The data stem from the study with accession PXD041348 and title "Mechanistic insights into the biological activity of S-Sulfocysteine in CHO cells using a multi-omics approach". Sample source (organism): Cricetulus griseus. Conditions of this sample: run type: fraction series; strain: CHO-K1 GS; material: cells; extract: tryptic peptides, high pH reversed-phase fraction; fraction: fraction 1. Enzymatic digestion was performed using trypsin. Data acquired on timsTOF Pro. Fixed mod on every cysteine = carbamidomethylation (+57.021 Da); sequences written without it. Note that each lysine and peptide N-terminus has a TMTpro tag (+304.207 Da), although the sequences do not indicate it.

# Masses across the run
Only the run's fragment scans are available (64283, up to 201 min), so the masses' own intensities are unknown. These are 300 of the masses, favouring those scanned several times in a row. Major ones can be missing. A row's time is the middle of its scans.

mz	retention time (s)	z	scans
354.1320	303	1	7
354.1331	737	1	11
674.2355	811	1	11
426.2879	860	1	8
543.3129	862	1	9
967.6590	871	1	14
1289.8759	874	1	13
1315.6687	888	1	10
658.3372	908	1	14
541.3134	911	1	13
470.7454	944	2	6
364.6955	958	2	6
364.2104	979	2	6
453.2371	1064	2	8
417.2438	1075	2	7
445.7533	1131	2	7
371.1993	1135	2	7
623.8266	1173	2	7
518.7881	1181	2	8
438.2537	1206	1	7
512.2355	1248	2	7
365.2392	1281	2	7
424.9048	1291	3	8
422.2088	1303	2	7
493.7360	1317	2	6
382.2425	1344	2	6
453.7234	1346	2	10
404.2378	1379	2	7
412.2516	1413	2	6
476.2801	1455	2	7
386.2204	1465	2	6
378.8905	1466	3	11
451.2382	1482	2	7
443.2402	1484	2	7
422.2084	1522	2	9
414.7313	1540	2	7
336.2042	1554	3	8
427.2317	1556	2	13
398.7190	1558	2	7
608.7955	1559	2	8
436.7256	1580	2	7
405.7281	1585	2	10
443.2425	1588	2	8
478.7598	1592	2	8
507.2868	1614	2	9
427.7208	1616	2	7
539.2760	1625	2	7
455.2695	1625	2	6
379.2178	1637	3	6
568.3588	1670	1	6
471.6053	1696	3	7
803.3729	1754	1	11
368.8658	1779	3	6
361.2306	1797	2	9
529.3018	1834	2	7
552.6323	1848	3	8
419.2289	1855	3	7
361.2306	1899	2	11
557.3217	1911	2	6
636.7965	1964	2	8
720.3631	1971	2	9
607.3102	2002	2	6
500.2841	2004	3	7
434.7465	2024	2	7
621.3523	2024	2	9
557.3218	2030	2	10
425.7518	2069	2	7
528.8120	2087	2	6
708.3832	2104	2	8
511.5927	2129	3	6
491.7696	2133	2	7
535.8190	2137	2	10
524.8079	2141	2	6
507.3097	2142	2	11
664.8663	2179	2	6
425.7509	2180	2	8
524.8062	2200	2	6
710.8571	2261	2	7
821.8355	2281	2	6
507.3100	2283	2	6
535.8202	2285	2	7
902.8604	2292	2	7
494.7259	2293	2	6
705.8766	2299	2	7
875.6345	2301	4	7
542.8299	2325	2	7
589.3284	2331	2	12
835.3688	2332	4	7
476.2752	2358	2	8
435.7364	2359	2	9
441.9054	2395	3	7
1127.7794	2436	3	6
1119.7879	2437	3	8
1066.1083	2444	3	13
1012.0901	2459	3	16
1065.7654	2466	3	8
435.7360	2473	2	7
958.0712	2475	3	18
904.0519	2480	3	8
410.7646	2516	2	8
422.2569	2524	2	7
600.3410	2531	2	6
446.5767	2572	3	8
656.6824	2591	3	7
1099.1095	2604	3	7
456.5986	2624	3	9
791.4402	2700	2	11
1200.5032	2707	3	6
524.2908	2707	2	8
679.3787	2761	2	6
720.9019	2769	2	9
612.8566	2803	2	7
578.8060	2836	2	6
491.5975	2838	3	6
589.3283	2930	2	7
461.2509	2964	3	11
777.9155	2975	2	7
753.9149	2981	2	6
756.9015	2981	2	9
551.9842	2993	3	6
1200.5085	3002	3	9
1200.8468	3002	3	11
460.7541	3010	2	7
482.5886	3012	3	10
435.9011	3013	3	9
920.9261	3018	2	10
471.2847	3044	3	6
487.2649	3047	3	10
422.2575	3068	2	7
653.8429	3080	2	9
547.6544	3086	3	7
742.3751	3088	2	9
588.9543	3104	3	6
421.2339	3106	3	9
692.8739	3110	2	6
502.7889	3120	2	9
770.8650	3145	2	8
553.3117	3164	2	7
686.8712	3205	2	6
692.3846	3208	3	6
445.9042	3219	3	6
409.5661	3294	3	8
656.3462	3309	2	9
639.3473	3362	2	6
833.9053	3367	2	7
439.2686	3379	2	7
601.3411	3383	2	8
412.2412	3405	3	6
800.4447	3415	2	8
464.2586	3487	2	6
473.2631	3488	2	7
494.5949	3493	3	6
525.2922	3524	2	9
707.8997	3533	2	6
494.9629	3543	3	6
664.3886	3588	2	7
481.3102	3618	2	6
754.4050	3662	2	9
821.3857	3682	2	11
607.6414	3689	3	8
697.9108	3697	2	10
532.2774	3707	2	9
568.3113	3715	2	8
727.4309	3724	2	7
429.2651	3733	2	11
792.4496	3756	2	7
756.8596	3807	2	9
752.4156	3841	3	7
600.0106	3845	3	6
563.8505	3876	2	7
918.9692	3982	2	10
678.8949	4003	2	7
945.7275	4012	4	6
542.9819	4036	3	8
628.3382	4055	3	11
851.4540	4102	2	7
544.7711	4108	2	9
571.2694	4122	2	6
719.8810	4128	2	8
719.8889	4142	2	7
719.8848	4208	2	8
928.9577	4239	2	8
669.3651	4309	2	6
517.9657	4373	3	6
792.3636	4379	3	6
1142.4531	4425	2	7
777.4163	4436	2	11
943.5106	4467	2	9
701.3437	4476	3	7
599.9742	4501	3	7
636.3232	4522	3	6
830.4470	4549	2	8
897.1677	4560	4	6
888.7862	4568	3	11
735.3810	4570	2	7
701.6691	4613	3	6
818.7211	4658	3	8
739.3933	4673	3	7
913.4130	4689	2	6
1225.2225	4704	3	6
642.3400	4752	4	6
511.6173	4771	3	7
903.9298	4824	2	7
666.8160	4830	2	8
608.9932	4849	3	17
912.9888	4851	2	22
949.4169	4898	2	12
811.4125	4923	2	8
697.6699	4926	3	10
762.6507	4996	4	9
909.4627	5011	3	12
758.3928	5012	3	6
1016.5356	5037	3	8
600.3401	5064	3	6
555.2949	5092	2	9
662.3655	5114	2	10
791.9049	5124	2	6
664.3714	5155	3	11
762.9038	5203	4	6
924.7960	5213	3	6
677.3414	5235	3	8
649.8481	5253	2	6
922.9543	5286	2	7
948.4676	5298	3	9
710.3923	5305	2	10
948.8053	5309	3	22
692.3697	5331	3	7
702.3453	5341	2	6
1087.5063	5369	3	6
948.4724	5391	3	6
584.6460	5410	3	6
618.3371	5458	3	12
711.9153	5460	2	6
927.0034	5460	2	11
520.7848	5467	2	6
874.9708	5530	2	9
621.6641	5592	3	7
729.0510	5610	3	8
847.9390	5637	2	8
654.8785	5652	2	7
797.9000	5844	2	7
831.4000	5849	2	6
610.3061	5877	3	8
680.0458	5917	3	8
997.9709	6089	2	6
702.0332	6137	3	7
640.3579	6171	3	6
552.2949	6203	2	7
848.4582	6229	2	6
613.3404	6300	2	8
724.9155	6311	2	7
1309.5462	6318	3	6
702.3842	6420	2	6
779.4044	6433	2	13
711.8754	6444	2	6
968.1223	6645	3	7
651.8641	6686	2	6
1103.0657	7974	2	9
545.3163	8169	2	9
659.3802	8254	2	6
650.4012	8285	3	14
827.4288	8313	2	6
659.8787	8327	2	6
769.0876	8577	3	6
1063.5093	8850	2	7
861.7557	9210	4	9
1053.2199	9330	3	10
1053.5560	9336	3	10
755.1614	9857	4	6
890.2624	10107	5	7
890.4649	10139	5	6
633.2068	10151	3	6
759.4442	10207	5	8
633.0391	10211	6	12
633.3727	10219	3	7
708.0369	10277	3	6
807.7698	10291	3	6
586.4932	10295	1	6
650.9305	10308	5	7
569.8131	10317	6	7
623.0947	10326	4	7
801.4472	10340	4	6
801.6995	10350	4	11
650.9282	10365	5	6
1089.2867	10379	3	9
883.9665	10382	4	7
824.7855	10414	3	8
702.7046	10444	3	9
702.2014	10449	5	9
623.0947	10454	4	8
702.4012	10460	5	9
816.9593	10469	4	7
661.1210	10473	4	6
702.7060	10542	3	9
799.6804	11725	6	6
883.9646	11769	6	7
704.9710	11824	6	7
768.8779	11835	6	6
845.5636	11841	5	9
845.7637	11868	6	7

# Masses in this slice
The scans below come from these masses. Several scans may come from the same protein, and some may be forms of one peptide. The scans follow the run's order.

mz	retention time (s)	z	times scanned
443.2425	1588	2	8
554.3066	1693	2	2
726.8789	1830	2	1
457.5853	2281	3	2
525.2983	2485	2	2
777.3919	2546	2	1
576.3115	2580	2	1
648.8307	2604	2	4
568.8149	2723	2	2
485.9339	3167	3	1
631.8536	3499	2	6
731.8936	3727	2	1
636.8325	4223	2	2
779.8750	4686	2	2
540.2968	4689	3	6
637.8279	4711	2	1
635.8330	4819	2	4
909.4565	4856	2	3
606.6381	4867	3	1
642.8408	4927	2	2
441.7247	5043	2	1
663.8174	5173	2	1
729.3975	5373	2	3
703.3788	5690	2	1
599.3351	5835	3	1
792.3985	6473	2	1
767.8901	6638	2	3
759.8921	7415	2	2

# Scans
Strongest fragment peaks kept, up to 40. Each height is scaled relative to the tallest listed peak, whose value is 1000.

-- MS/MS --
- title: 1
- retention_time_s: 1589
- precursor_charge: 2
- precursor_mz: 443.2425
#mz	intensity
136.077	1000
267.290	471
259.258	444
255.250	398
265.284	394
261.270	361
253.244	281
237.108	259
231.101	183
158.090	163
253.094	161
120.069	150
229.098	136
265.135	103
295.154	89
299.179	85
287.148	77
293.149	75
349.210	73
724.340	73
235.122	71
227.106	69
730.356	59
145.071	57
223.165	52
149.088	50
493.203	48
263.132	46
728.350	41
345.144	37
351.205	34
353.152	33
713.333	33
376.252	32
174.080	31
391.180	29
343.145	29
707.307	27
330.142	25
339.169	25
Ions assigned: no assignments
Sequence: unassigned

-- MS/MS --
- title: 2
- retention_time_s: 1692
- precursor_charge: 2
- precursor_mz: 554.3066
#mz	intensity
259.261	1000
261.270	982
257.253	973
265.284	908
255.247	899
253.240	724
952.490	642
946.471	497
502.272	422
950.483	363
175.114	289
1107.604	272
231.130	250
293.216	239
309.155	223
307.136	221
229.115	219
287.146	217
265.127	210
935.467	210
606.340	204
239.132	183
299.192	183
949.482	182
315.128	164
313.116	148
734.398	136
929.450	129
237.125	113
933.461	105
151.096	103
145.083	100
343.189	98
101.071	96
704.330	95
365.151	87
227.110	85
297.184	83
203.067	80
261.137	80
Ions assigned: 502.272 y4; 1107.604 parent; 309.155 y5^2+; 606.340 b3; 734.398 b4; 101.071 Q immonium; 704.330 y6
Sequence: VSDQAQR - high, 90%
Source protein: Huntingtin-interacting protein 1 (I79_007259, G3HA18)

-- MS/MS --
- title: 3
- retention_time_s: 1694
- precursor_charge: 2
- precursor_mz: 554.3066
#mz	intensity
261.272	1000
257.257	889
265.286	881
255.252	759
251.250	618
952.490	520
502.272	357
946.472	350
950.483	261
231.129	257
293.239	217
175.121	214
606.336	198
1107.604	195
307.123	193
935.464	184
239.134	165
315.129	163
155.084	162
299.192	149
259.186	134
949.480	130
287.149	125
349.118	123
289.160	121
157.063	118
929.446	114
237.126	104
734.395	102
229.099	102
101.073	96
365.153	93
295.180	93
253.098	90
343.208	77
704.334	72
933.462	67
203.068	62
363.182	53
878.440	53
Same precursor as scan 2 and at about the same time. The peaks in common include that scan's b3, b4, y4 and y6.
Ions assigned: 502.272 y4; 175.121 y1; 606.336 b3; 1107.604 parent; 734.395 b4; 704.334 y6
Sequence: VSDQAQR - high, 90%
Source protein: Huntingtin-interacting protein 1 (I79_007259, G3HA18)

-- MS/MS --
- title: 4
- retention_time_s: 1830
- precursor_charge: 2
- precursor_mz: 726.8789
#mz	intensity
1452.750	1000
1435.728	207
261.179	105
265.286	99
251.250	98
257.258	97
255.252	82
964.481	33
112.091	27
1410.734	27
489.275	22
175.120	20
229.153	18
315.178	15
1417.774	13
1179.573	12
Ions assigned: 1452.750 parent; 964.481 b5; 489.275 y4; 175.120 y1; 1179.573 b7
Sequence: RQEMDSQVR - high, 90%
Source protein: Huntingtin-interacting protein 1 (I79_007259, G3HA18)

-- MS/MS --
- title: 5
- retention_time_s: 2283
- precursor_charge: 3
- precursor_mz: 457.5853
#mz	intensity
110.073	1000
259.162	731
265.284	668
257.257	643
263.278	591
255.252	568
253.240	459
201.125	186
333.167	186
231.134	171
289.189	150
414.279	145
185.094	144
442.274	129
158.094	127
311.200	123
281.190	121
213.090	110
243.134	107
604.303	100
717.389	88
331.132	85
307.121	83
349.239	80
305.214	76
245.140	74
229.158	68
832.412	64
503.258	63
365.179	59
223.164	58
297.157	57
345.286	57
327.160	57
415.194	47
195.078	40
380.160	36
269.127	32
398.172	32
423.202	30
Ions assigned: 110.073 H immonium; 414.279 a1; 442.274 b1; 158.094 y1-NH3; 604.303 y5; 717.389 y6; 305.214 tag ion; 832.412 y7; 503.258 y4; 415.194 y3-NH3
Sequence: HPDITAQER - very high, 99%
Source protein: Terpene cyclase/mutase family member (Lss, G3H8Y0)

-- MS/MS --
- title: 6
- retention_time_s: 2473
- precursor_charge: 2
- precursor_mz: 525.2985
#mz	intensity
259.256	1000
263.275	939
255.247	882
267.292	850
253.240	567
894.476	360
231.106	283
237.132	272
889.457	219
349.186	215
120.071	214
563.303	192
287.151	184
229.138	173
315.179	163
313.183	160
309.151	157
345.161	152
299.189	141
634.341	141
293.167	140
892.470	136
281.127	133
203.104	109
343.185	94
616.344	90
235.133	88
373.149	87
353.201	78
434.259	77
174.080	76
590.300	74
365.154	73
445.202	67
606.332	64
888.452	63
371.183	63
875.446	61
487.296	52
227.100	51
Ions assigned: 563.303 b2; 634.341 b3; 616.344 y6; 434.259 b1; 487.296 y5
Sequence: EEALAGR - moderate, 75%; alternatively EAELGAR - very low, 5%
The evidence is split between these peptides.
Source protein: Centrosomal protein CCDC61 (LOC100758950, A0A9J7H8U0), if the peptide is right

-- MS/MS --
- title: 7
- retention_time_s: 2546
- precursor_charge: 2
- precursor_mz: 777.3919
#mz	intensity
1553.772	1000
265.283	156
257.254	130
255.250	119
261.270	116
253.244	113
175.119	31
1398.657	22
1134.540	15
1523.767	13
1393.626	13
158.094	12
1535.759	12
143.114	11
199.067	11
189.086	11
Ions assigned: 1553.772 parent; 175.119 y1; 1134.540 y11; 158.094 y1-NH3
Sequence: DSESTEAGGIQR - low, 60%
Source protein: Sorting nexin-9 (H671_2g5527, A0A061IJ46), if the peptide is right

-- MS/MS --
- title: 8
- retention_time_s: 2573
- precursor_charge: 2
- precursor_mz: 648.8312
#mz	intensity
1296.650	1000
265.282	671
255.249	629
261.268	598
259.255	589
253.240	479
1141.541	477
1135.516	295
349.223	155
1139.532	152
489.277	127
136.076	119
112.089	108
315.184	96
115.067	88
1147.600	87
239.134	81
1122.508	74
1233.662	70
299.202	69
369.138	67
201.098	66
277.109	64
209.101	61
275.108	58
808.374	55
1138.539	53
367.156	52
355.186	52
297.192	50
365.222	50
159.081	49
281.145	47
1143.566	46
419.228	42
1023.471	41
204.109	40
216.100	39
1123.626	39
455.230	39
Relative to scan 4, this peptide measures about 156.10 Da lighter. Recurring here: that scan's y4. Shifted by that mass: that scan's b5 to 808.374 (b4 here), b7 to 1023.471 (b6 here).
Ions assigned: 1296.650 parent; 489.277 y4; 808.374 b4; 1023.471 b6
Sequence: QEMDSQVR - high, 90%
Source protein: Huntingtin-interacting protein 1 (I79_007259, G3HA18)

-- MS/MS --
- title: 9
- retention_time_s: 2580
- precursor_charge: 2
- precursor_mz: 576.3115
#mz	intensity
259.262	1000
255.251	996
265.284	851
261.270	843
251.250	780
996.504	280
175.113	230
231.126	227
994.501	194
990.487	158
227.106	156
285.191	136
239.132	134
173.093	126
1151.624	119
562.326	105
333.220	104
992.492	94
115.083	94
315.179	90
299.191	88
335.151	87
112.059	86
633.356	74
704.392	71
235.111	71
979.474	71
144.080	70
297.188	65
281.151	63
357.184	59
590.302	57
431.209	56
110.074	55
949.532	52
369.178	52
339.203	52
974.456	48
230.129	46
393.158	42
Ions assigned: 1151.624 parent; 335.151 y2; 633.356 b3; 704.392 b4; 431.209 y3-NH3
Sequence: QEAALCR - high, 90%
Source protein: WW domain-containing transcription regulator protein 1 isoform X2 (Wwtr1, A0A9J7JB24)

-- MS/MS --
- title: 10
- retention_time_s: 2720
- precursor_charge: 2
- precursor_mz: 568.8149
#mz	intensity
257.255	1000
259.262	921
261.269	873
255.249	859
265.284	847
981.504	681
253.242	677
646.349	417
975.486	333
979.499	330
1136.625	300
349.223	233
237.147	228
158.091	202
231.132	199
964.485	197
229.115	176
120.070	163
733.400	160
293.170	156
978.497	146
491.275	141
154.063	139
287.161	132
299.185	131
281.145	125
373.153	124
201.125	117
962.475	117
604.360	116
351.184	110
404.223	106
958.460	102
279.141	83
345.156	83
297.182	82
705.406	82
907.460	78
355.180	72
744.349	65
Ions assigned: 646.349 y5; 158.091 y1-NH3; 733.400 b4; 491.275 b2; 604.360 b3; 404.223 y3; 705.406 a4; 744.349 y6-NH3
Sequence: ADLETQR - high, 90%
Source protein: Ras-related protein R-Ras isoform X1 (Rras, A0A3L7HHL3)

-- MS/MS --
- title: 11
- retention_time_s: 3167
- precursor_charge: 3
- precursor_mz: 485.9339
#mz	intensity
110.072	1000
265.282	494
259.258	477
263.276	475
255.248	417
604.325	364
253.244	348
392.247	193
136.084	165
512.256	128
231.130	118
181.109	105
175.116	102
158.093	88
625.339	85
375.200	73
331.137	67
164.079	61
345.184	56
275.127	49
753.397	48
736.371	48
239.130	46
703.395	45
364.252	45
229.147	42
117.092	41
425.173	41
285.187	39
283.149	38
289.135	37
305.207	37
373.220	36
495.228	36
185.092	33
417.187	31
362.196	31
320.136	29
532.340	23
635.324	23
Ions assigned: 110.072 H immonium; 604.325 b3; 392.247 b1; 512.256 y4; 175.116 y1; 158.093 y1-NH3; 625.339 y5; 375.200 y3; 753.397 y6; 736.371 y6-NH3; 703.395 b4; 364.252 a1; 495.228 y4-NH3
Sequence: SPDVQIHAER - very high, 99%
Source protein: ER membrane protein complex subunit 1 (LOC100764102, A0A9J7FF31)

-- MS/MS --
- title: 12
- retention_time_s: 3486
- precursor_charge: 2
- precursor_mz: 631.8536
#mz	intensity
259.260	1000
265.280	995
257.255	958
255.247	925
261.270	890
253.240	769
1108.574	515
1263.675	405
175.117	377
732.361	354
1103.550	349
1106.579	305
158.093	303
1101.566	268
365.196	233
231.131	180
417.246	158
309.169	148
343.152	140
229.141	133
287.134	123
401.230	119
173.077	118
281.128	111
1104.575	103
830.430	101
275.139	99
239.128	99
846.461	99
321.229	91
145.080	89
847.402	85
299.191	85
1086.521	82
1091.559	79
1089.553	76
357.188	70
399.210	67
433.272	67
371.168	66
Ions assigned: 175.117 y1; 158.093 y1-NH3; 417.246 y3; 287.134 y2-NH3; 830.430 y7; 846.461 b5; 433.272 b1
Sequence: QANLDIER - very low, 30%; alternatively QAQVDLER - very low, 25%
The evidence is split between these peptides.

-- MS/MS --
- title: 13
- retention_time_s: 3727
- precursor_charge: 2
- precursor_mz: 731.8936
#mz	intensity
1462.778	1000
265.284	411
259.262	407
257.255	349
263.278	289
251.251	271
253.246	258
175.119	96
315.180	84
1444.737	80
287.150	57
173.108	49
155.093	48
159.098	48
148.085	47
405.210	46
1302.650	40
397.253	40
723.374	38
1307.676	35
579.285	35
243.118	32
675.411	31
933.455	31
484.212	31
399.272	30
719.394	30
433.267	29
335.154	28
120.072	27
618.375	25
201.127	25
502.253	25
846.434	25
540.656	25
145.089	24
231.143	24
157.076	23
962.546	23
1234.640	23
Ions assigned: 1462.778 parent; 175.119 y1; 723.374 parent-NH3^2+; 484.212 y5-NH3; 433.267 b1; 962.546 b6
Sequence: QVETISPGDGR - low, 40%
Source protein: peptidylprolyl isomerase (Fkbp1a, A0A3L7HEZ0), if the peptide is right

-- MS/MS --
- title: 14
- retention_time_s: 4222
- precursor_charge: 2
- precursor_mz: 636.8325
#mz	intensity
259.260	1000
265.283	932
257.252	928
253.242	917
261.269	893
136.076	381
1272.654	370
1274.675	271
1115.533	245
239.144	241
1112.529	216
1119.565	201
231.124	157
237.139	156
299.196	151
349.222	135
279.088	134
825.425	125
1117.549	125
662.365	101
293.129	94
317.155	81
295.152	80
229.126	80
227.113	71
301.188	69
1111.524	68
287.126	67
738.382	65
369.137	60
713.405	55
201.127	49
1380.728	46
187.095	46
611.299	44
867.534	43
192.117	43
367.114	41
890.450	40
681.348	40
Ions assigned: 136.076 Y immonium; 1272.654 parent; 825.425 b4; 662.365 b3; 611.299 y4
Sequence: EVEYICR - high, 85%
Source protein: Protein O-glucosyltransferase 1 (H671_4g13180, A0A061I158)

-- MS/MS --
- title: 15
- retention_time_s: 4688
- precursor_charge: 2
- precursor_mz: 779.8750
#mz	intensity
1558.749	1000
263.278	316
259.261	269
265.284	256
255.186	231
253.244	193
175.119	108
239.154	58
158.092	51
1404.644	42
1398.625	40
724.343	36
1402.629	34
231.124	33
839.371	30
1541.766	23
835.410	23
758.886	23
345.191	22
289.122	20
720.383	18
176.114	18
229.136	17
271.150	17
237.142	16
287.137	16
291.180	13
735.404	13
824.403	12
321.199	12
Ions assigned: 1558.749 parent; 175.119 y1; 158.092 y1-NH3; 724.343 y5; 839.371 y6; 835.410 b5; 720.383 b4
Sequence: QATDDCEFLR - high, 90%
Source protein: Huntingtin-interacting protein 1 (I79_007259, G3HA18)

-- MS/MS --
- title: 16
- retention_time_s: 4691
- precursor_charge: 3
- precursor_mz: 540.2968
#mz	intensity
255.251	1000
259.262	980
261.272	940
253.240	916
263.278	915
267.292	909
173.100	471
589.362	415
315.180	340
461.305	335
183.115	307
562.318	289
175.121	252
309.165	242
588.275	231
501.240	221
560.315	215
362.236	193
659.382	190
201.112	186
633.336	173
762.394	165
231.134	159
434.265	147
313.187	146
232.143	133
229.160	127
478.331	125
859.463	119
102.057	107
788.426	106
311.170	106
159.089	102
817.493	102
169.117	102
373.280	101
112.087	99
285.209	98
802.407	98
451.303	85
Ions assigned: 589.362 b3; 461.305 b2; 175.121 y1; 588.275 y6; 501.240 y5; 362.236 b1; 232.143 y2; 112.087 R-NH3 immonium; 802.407 y8
Sequence: GVQVETISPGDGR - very high, 99%
Source protein: peptidylprolyl isomerase (Fkbp1a, A0A3L7HEZ0)

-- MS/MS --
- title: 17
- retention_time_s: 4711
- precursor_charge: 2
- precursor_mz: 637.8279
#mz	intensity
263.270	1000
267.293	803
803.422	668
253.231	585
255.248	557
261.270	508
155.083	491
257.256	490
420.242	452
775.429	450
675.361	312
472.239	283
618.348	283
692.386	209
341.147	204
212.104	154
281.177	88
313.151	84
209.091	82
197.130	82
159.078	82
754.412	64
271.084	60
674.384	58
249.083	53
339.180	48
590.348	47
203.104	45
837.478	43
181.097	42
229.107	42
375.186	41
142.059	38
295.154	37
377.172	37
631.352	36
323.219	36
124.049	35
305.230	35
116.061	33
Ions assigned: 803.422 b5; 420.242 b1; 775.429 a5; 675.361 b4; 472.239 y5; 618.348 b3; 341.147 int(PGGE); 212.104 int(PGG); 590.348 a3; 375.186 y4
Sequence: DPTGQPGGEL - very high, 99%
Source protein: Cathepsin D (Ctsd, G3I4W7)

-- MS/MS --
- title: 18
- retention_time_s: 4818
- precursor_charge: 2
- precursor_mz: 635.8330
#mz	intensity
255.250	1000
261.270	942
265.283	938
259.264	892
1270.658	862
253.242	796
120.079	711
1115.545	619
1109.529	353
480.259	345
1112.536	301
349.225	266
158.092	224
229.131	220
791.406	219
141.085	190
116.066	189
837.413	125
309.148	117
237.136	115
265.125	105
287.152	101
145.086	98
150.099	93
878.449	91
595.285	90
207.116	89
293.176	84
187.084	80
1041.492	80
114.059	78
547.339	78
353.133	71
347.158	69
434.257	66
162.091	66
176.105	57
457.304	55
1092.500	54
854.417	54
Ions assigned: 1270.658 parent; 120.079 F immonium; 480.259 y4; 158.092 y1-NH3; 229.131 y2-NH3; 791.406 b4; 837.413 y7; 878.449 b5; 595.285 y5; 547.339 b2; 434.257 b1
Sequence: ELEDSFAR - very high, 99%
Source protein: Huntingtin-interacting protein 1 (I79_007259, G3HA18)

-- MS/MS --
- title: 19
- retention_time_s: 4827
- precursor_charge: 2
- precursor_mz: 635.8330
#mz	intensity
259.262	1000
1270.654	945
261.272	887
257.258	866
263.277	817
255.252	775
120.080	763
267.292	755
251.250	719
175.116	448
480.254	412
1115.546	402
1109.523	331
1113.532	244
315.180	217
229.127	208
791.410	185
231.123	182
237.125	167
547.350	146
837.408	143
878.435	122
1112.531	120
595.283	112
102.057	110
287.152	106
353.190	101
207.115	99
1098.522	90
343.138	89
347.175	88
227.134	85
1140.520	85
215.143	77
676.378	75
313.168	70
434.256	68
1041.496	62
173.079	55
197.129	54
The same precursor as scan 18 and at about the same time. Recurring here: scan 18's b1, b2, b4, b5, y4, y5 and y7.
Ions assigned: 1270.654 parent; 120.080 F immonium; 175.116 y1; 480.254 y4; 229.127 y2-NH3; 791.410 b4; 547.350 b2; 837.408 y7; 878.435 b5; 595.283 y5; 676.378 b3; 434.256 b1
Sequence: ELEDSFAR - very high, 99%
Source protein: Huntingtin-interacting protein 1 (I79_007259, G3HA18)

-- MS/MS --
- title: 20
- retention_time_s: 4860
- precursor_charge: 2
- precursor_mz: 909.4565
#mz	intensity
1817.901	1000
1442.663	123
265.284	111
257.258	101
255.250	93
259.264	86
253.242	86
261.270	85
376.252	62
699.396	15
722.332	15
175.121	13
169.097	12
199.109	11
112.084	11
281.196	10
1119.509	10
Ions assigned: 1817.901 parent; 1442.663 y13; 376.252 b1; 699.396 b4; 175.121 y1; 1119.509 y10
Sequence: APPEPADSLTEACR - low, 60%
Source protein: Huntingtin-interacting protein 1 (I79_007259, G3HA18), if the peptide is right

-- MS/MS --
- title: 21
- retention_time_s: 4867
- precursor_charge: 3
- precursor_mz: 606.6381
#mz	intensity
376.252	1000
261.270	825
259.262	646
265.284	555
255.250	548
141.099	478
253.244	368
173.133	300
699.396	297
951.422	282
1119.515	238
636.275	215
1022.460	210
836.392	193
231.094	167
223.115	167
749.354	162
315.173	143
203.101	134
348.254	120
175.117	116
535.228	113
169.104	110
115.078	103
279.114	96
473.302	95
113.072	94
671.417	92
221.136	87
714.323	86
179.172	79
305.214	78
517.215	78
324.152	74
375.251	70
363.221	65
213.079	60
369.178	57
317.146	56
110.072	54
Ions assigned: 376.252 b1; 699.396 b4; 951.422 y8; 1119.515 y10; 636.275 y5; 1022.460 y9; 836.392 y7; 749.354 y6; 348.254 a1; 175.117 y1; 535.228 y4; 473.302 b2; 305.214 tag ion; 517.215 y4-H2O; 324.152 int(PPE)
Sequence: APPEPADSLTEACR - very high, 99%
Source protein: Huntingtin-interacting protein 1 (I79_007259, G3HA18)

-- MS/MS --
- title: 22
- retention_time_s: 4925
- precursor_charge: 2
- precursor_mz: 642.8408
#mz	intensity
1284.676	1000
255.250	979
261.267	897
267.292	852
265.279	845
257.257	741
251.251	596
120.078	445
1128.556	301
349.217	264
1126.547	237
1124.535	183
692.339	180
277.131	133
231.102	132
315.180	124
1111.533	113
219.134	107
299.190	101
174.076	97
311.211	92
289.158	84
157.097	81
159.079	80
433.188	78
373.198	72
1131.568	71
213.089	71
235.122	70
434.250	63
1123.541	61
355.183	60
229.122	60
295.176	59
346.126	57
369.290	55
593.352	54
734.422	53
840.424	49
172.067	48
Ions assigned: 1284.676 parent; 120.078 F immonium; 692.339 b3; 434.250 b1; 593.352 y5
Sequence: EEEFSALR - high, 90%
Source protein: Huntingtin-interacting protein 1 (I79_007259, G3HA18)

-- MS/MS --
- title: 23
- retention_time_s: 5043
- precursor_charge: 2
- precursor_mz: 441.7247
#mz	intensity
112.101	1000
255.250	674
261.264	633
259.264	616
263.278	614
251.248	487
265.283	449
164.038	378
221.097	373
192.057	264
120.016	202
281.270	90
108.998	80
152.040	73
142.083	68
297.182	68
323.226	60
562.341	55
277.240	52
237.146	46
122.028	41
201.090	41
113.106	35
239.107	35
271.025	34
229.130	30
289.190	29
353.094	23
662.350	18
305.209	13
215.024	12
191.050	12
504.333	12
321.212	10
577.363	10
Ions assigned: no assignments
Sequence: no confident match

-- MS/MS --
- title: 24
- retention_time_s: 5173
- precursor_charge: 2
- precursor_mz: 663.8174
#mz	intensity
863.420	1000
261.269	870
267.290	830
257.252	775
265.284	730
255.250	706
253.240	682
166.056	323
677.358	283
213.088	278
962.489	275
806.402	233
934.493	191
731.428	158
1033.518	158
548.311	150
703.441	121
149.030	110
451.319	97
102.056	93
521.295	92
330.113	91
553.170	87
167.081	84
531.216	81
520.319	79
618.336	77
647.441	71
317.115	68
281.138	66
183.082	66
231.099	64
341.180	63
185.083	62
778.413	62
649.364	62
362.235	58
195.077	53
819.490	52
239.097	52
Ions assigned: 863.420 b5; 166.056 y1; 677.358 b3; 962.489 b6; 806.402 b4; 934.493 a6; 1033.518 b7; 548.311 b2; 102.056 E immonium; 520.319 a2; 649.364 a3; 362.235 b1
Sequence: GWEEGVAQM[Oxidation] - very high, 99%
Source protein: peptidylprolyl isomerase (Fkbp1a, A0A3L7HEZ0)

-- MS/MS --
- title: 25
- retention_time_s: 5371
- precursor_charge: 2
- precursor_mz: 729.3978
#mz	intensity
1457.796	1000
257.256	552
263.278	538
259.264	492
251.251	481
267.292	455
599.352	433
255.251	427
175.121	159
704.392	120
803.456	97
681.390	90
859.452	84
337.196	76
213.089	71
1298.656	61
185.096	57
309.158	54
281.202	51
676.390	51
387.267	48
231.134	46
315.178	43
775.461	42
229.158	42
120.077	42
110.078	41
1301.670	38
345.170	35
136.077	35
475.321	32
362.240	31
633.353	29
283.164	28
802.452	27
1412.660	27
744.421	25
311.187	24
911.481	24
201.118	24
Ions assigned: 1457.796 parent; 599.352 y5; 175.121 y1; 859.452 b6; 387.267 y3; 475.321 b2; 362.240 b1; 744.421 b5
Sequence: GIGPDDPDLVR - moderate, 65%
Source protein: Terpene cyclase/mutase family member (Lss, G3H8Y0), if the peptide is right

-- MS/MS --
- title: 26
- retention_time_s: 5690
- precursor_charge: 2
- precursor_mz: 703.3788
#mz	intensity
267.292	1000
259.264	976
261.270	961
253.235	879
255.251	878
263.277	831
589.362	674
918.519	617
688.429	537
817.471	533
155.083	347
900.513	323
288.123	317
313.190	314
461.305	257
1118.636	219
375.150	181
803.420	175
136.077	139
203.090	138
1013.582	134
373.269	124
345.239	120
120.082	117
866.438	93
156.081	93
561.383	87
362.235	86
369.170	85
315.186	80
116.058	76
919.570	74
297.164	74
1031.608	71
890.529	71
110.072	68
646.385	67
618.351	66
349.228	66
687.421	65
Relative to scan 16, the neutral mass is about 213.13 Da lighter. Shared peaks include that scan's b1, b2 and b3. Moved by the same mass: that scan's y6 to 375.150 (y4 here).
Ions assigned: 589.362 b3; 918.519 b6; 688.429 b4; 817.471 b5; 900.513 b6-H2O; 461.305 b2; 1118.636 b8; 375.150 y4; 362.235 b1; 1031.608 b7; 890.529 a6
Sequence: GVQVETISPGD - very high, 99%
Source protein: peptidylprolyl isomerase (Fkbp1a, A0A3L7HEZ0)

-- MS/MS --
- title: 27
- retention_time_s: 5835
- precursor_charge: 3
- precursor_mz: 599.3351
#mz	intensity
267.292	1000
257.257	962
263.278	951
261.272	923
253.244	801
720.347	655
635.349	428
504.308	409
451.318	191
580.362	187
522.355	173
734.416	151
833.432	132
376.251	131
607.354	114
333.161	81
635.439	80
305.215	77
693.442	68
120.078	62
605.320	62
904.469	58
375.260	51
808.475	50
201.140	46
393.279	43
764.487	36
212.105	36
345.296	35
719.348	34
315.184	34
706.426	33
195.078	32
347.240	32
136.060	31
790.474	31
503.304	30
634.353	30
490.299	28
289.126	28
Ions assigned: 720.347 b4; 451.318 y1; 522.355 y2; 833.432 b5; 376.251 b1; 635.439 y3; 305.215 tag ion; 605.320 b3; 904.469 b6; 764.487 y4; 490.299 b2
Sequence: ANDDIAQEIAK - high, 90%
Source protein: Protein O-glucosyltransferase 1 (H671_4g13180, A0A061I158)
Likely co-fragmented peptide: AQMVQEDLEK [z=3] - 504.308 b2; 580.362 y2; 635.349 b3; 693.442 y3; 734.416 b4; 808.475 y4

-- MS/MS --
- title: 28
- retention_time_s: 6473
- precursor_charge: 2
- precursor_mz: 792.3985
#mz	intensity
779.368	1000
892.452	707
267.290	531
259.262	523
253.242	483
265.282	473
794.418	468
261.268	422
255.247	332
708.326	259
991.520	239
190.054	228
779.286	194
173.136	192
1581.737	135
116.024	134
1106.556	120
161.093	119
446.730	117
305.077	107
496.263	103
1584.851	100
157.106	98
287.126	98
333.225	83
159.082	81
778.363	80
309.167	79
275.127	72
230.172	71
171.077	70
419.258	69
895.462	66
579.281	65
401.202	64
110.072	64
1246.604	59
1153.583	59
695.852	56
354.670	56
Ions assigned: 779.368 b5; 892.452 b6; 708.326 b4; 991.520 b7; 1106.556 b8; 419.258 b2; 1246.604 b10-H2O
Sequence: GGCEAIVDTGTSL - very high, 99%
Source protein: Cathepsin D (Ctsd, G3I4W7)

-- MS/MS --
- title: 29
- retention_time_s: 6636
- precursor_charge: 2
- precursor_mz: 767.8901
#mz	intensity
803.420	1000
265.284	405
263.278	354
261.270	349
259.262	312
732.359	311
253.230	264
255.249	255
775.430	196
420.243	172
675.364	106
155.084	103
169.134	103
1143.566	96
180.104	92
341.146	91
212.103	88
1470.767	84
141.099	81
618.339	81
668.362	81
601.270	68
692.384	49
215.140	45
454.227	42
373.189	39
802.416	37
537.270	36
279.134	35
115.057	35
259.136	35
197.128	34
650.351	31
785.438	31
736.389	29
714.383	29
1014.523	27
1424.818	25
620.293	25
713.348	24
Relative to scan 17, the neutral mass is about 260.12 Da heavier. Recurring here: that scan's b1, b3, b4 and b5. Moved by the same mass: that scan's y5 to 732.359 (y7 here).
Ions assigned: 803.420 b5; 732.359 y7; 775.430 a5; 420.243 b1; 675.364 b4; 1143.566 b9; 341.146 int(PGGE); 212.103 int(PGG); 618.339 b3; 668.362 y7-CH4SO; 215.140 y2-CH4SO; 454.227 int(PGGEL); 279.134 y2; 1014.523 b8
Sequence: DPTGQPGGELM[Oxidation]L - very high, 99%
Source protein: Cathepsin D (Ctsd, G3I4W7)

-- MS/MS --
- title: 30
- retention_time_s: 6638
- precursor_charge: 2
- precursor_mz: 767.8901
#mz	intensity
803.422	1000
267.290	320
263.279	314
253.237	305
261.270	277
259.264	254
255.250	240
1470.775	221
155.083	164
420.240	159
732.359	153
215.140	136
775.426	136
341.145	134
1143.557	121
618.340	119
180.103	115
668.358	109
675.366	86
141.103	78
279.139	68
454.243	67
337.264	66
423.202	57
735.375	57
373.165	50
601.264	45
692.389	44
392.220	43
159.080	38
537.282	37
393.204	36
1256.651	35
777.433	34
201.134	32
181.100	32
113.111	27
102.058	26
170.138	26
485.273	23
The same precursor as scan 29 and at about the same time. Recurring here: that scan's b1, b3, b4, b5, b9, y2 and y7.
Ions assigned: 803.422 b5; 420.240 b1; 732.359 y7; 215.140 y2-CH4SO; 775.426 a5; 341.145 int(PGGE); 1143.557 b9; 618.340 b3; 668.358 y7-CH4SO; 675.366 b4; 279.139 y2; 601.264 int(PGGELM[Oxidation]); 392.220 y3; 1256.651 b10
Sequence: DPTGQPGGELM[Oxidation]L - very high, 99%
Source protein: Cathepsin D (Ctsd, G3I4W7)

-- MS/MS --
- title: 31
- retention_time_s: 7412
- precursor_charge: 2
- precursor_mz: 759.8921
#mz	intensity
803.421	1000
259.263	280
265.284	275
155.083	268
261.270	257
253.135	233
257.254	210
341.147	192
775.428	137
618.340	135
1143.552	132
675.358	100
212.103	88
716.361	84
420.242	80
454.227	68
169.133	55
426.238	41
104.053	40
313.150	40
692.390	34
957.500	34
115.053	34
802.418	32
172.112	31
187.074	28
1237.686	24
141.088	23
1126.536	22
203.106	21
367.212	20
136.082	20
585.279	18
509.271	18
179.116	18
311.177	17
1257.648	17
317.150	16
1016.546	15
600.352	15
Against scan 29, this peptide measures about 16.00 Da lighter. The peaks in common include scan 29's b1, b3, b4, b5 and b9. Moved by the same mass: scan 29's y7 to 716.361.
Ions assigned: 803.421 b5; 341.147 int(PGGE); 775.428 a5; 618.340 b3; 1143.552 b9; 675.358 b4; 212.103 int(PGG); 716.361 y7; 420.242 b1; 454.227 int(PGGEL); 104.053 M immonium; 957.500 b7; 1126.536 b9-NH3
Sequence: DPTGQPGGELML - very high, 99%
Source protein: Cathepsin D (Ctsd, G3I4W7)

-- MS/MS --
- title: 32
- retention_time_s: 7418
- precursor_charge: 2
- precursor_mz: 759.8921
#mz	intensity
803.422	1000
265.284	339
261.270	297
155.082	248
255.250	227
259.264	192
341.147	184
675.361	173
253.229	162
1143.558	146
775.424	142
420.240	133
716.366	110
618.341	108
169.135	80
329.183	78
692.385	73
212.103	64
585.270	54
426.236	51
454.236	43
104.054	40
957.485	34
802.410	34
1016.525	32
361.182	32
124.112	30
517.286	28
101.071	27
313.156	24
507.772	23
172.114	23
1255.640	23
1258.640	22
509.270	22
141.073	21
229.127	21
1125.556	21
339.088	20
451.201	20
The same precursor as scan 31 and at about the same time. The peaks in common include that scan's b1, b3, b4, b5, b7, b9 and y7.
Ions assigned: 803.422 b5; 155.082 int(PG); 341.147 int(PGGE); 675.361 b4; 1143.558 b9; 775.424 a5; 420.240 b1; 716.366 y7; 618.341 b3; 212.103 int(PGG); 585.270 int(PGGELM); 104.054 M immonium; 957.485 b7; 517.286 b2; 101.071 Q immonium; 1125.556 b9-H2O
Sequence: DPTGQPGGELML - very high, 99%
Source protein: Cathepsin D (Ctsd, G3I4W7)

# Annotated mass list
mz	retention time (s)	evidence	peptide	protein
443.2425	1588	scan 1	unknown	-
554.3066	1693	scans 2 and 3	VSDQAQR	Huntingtin-interacting protein 1 (G3HA18)
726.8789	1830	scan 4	RQEMDSQVR	Huntingtin-interacting protein 1 (G3HA18)
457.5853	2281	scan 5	HPDITAQER	Lss
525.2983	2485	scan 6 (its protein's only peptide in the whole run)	EEALAGR (uncertain)	Centrosomal protein CCDC61 (A0A9J7H8U0), if the peptide is right (rests on one peptide)
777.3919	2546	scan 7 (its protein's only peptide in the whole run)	DSESTEAGGIQR (uncertain)	Sorting nexin-9 (A0A061IJ46), if the peptide is right (rests on one peptide)
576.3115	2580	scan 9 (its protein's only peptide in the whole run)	QEAALCR	Wwtr1 (rests on one peptide)
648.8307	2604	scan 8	QEMDSQVR	Huntingtin-interacting protein 1 (G3HA18)
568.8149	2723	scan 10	ADLETQR	Rras
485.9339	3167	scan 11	SPDVQIHAER	ER membrane protein complex subunit 1 (A0A9J7FF31)
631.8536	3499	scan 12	QANLDIER (only a guess)	-
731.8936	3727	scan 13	QVETISPGDGR (only a guess)	Fkbp1a, if the peptide is right
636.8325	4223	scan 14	EVEYICR	Protein O-glucosyltransferase 1 (A0A061I158)
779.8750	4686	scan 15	QATDDCEFLR	Huntingtin-interacting protein 1 (G3HA18)
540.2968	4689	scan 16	GVQVETISPGDGR	Fkbp1a
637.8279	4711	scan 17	DPTGQPGGEL	Ctsd
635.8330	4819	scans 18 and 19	ELEDSFAR	Huntingtin-interacting protein 1 (G3HA18)
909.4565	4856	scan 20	APPEPADSLTEACR (uncertain)	Huntingtin-interacting protein 1 (G3HA18), if the peptide is right
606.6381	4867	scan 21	APPEPADSLTEACR	Huntingtin-interacting protein 1 (G3HA18)
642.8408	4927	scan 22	EEEFSALR	Huntingtin-interacting protein 1 (G3HA18)
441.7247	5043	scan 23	unknown	-
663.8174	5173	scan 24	GWEEGVAQM[Oxidation]	Fkbp1a
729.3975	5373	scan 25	GIGPDDPDLVR (uncertain)	Lss, if the peptide is right
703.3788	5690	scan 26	GVQVETISPGD	Fkbp1a
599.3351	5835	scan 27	ANDDIAQEIAK	Protein O-glucosyltransferase 1 (A0A061I158)
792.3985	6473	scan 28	GGCEAIVDTGTSL	Ctsd
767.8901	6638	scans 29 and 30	DPTGQPGGELM[Oxidation]L	Ctsd
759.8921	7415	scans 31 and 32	DPTGQPGGELML	Ctsd

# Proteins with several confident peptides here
- Scans 2, 3, 4, 8, 15, 18, 19, 21 and 22: 7 peptides of Huntingtin-interacting protein 1 (I79_007259, G3HA18). These scans cover residues 469-478, 556-570, 632-639, 764-777 and 1029-1037 of its 2050 residues. Scan 20 may belong here too.
- Scans 14 and 27: 2 peptides of Protein O-glucosyltransferase 1 (H671_4g13180, A0A061I158). These scans cover residues 186-196 and 256-262 of its 445 residues.
- Scans 16, 24 and 26: 3 peptides of peptidylprolyl isomerase (Fkbp1a, A0A3L7HEZ0). These scans cover residues 2-14 and 59-67 of its 108 residues. Scan 13 may belong here too.
- Scans 17, 28, 29, 30, 31 and 32: 3 peptides of Cathepsin D (Ctsd, G3I4W7). These scans cover residues 232-243 and 284-296 of its 408 residues.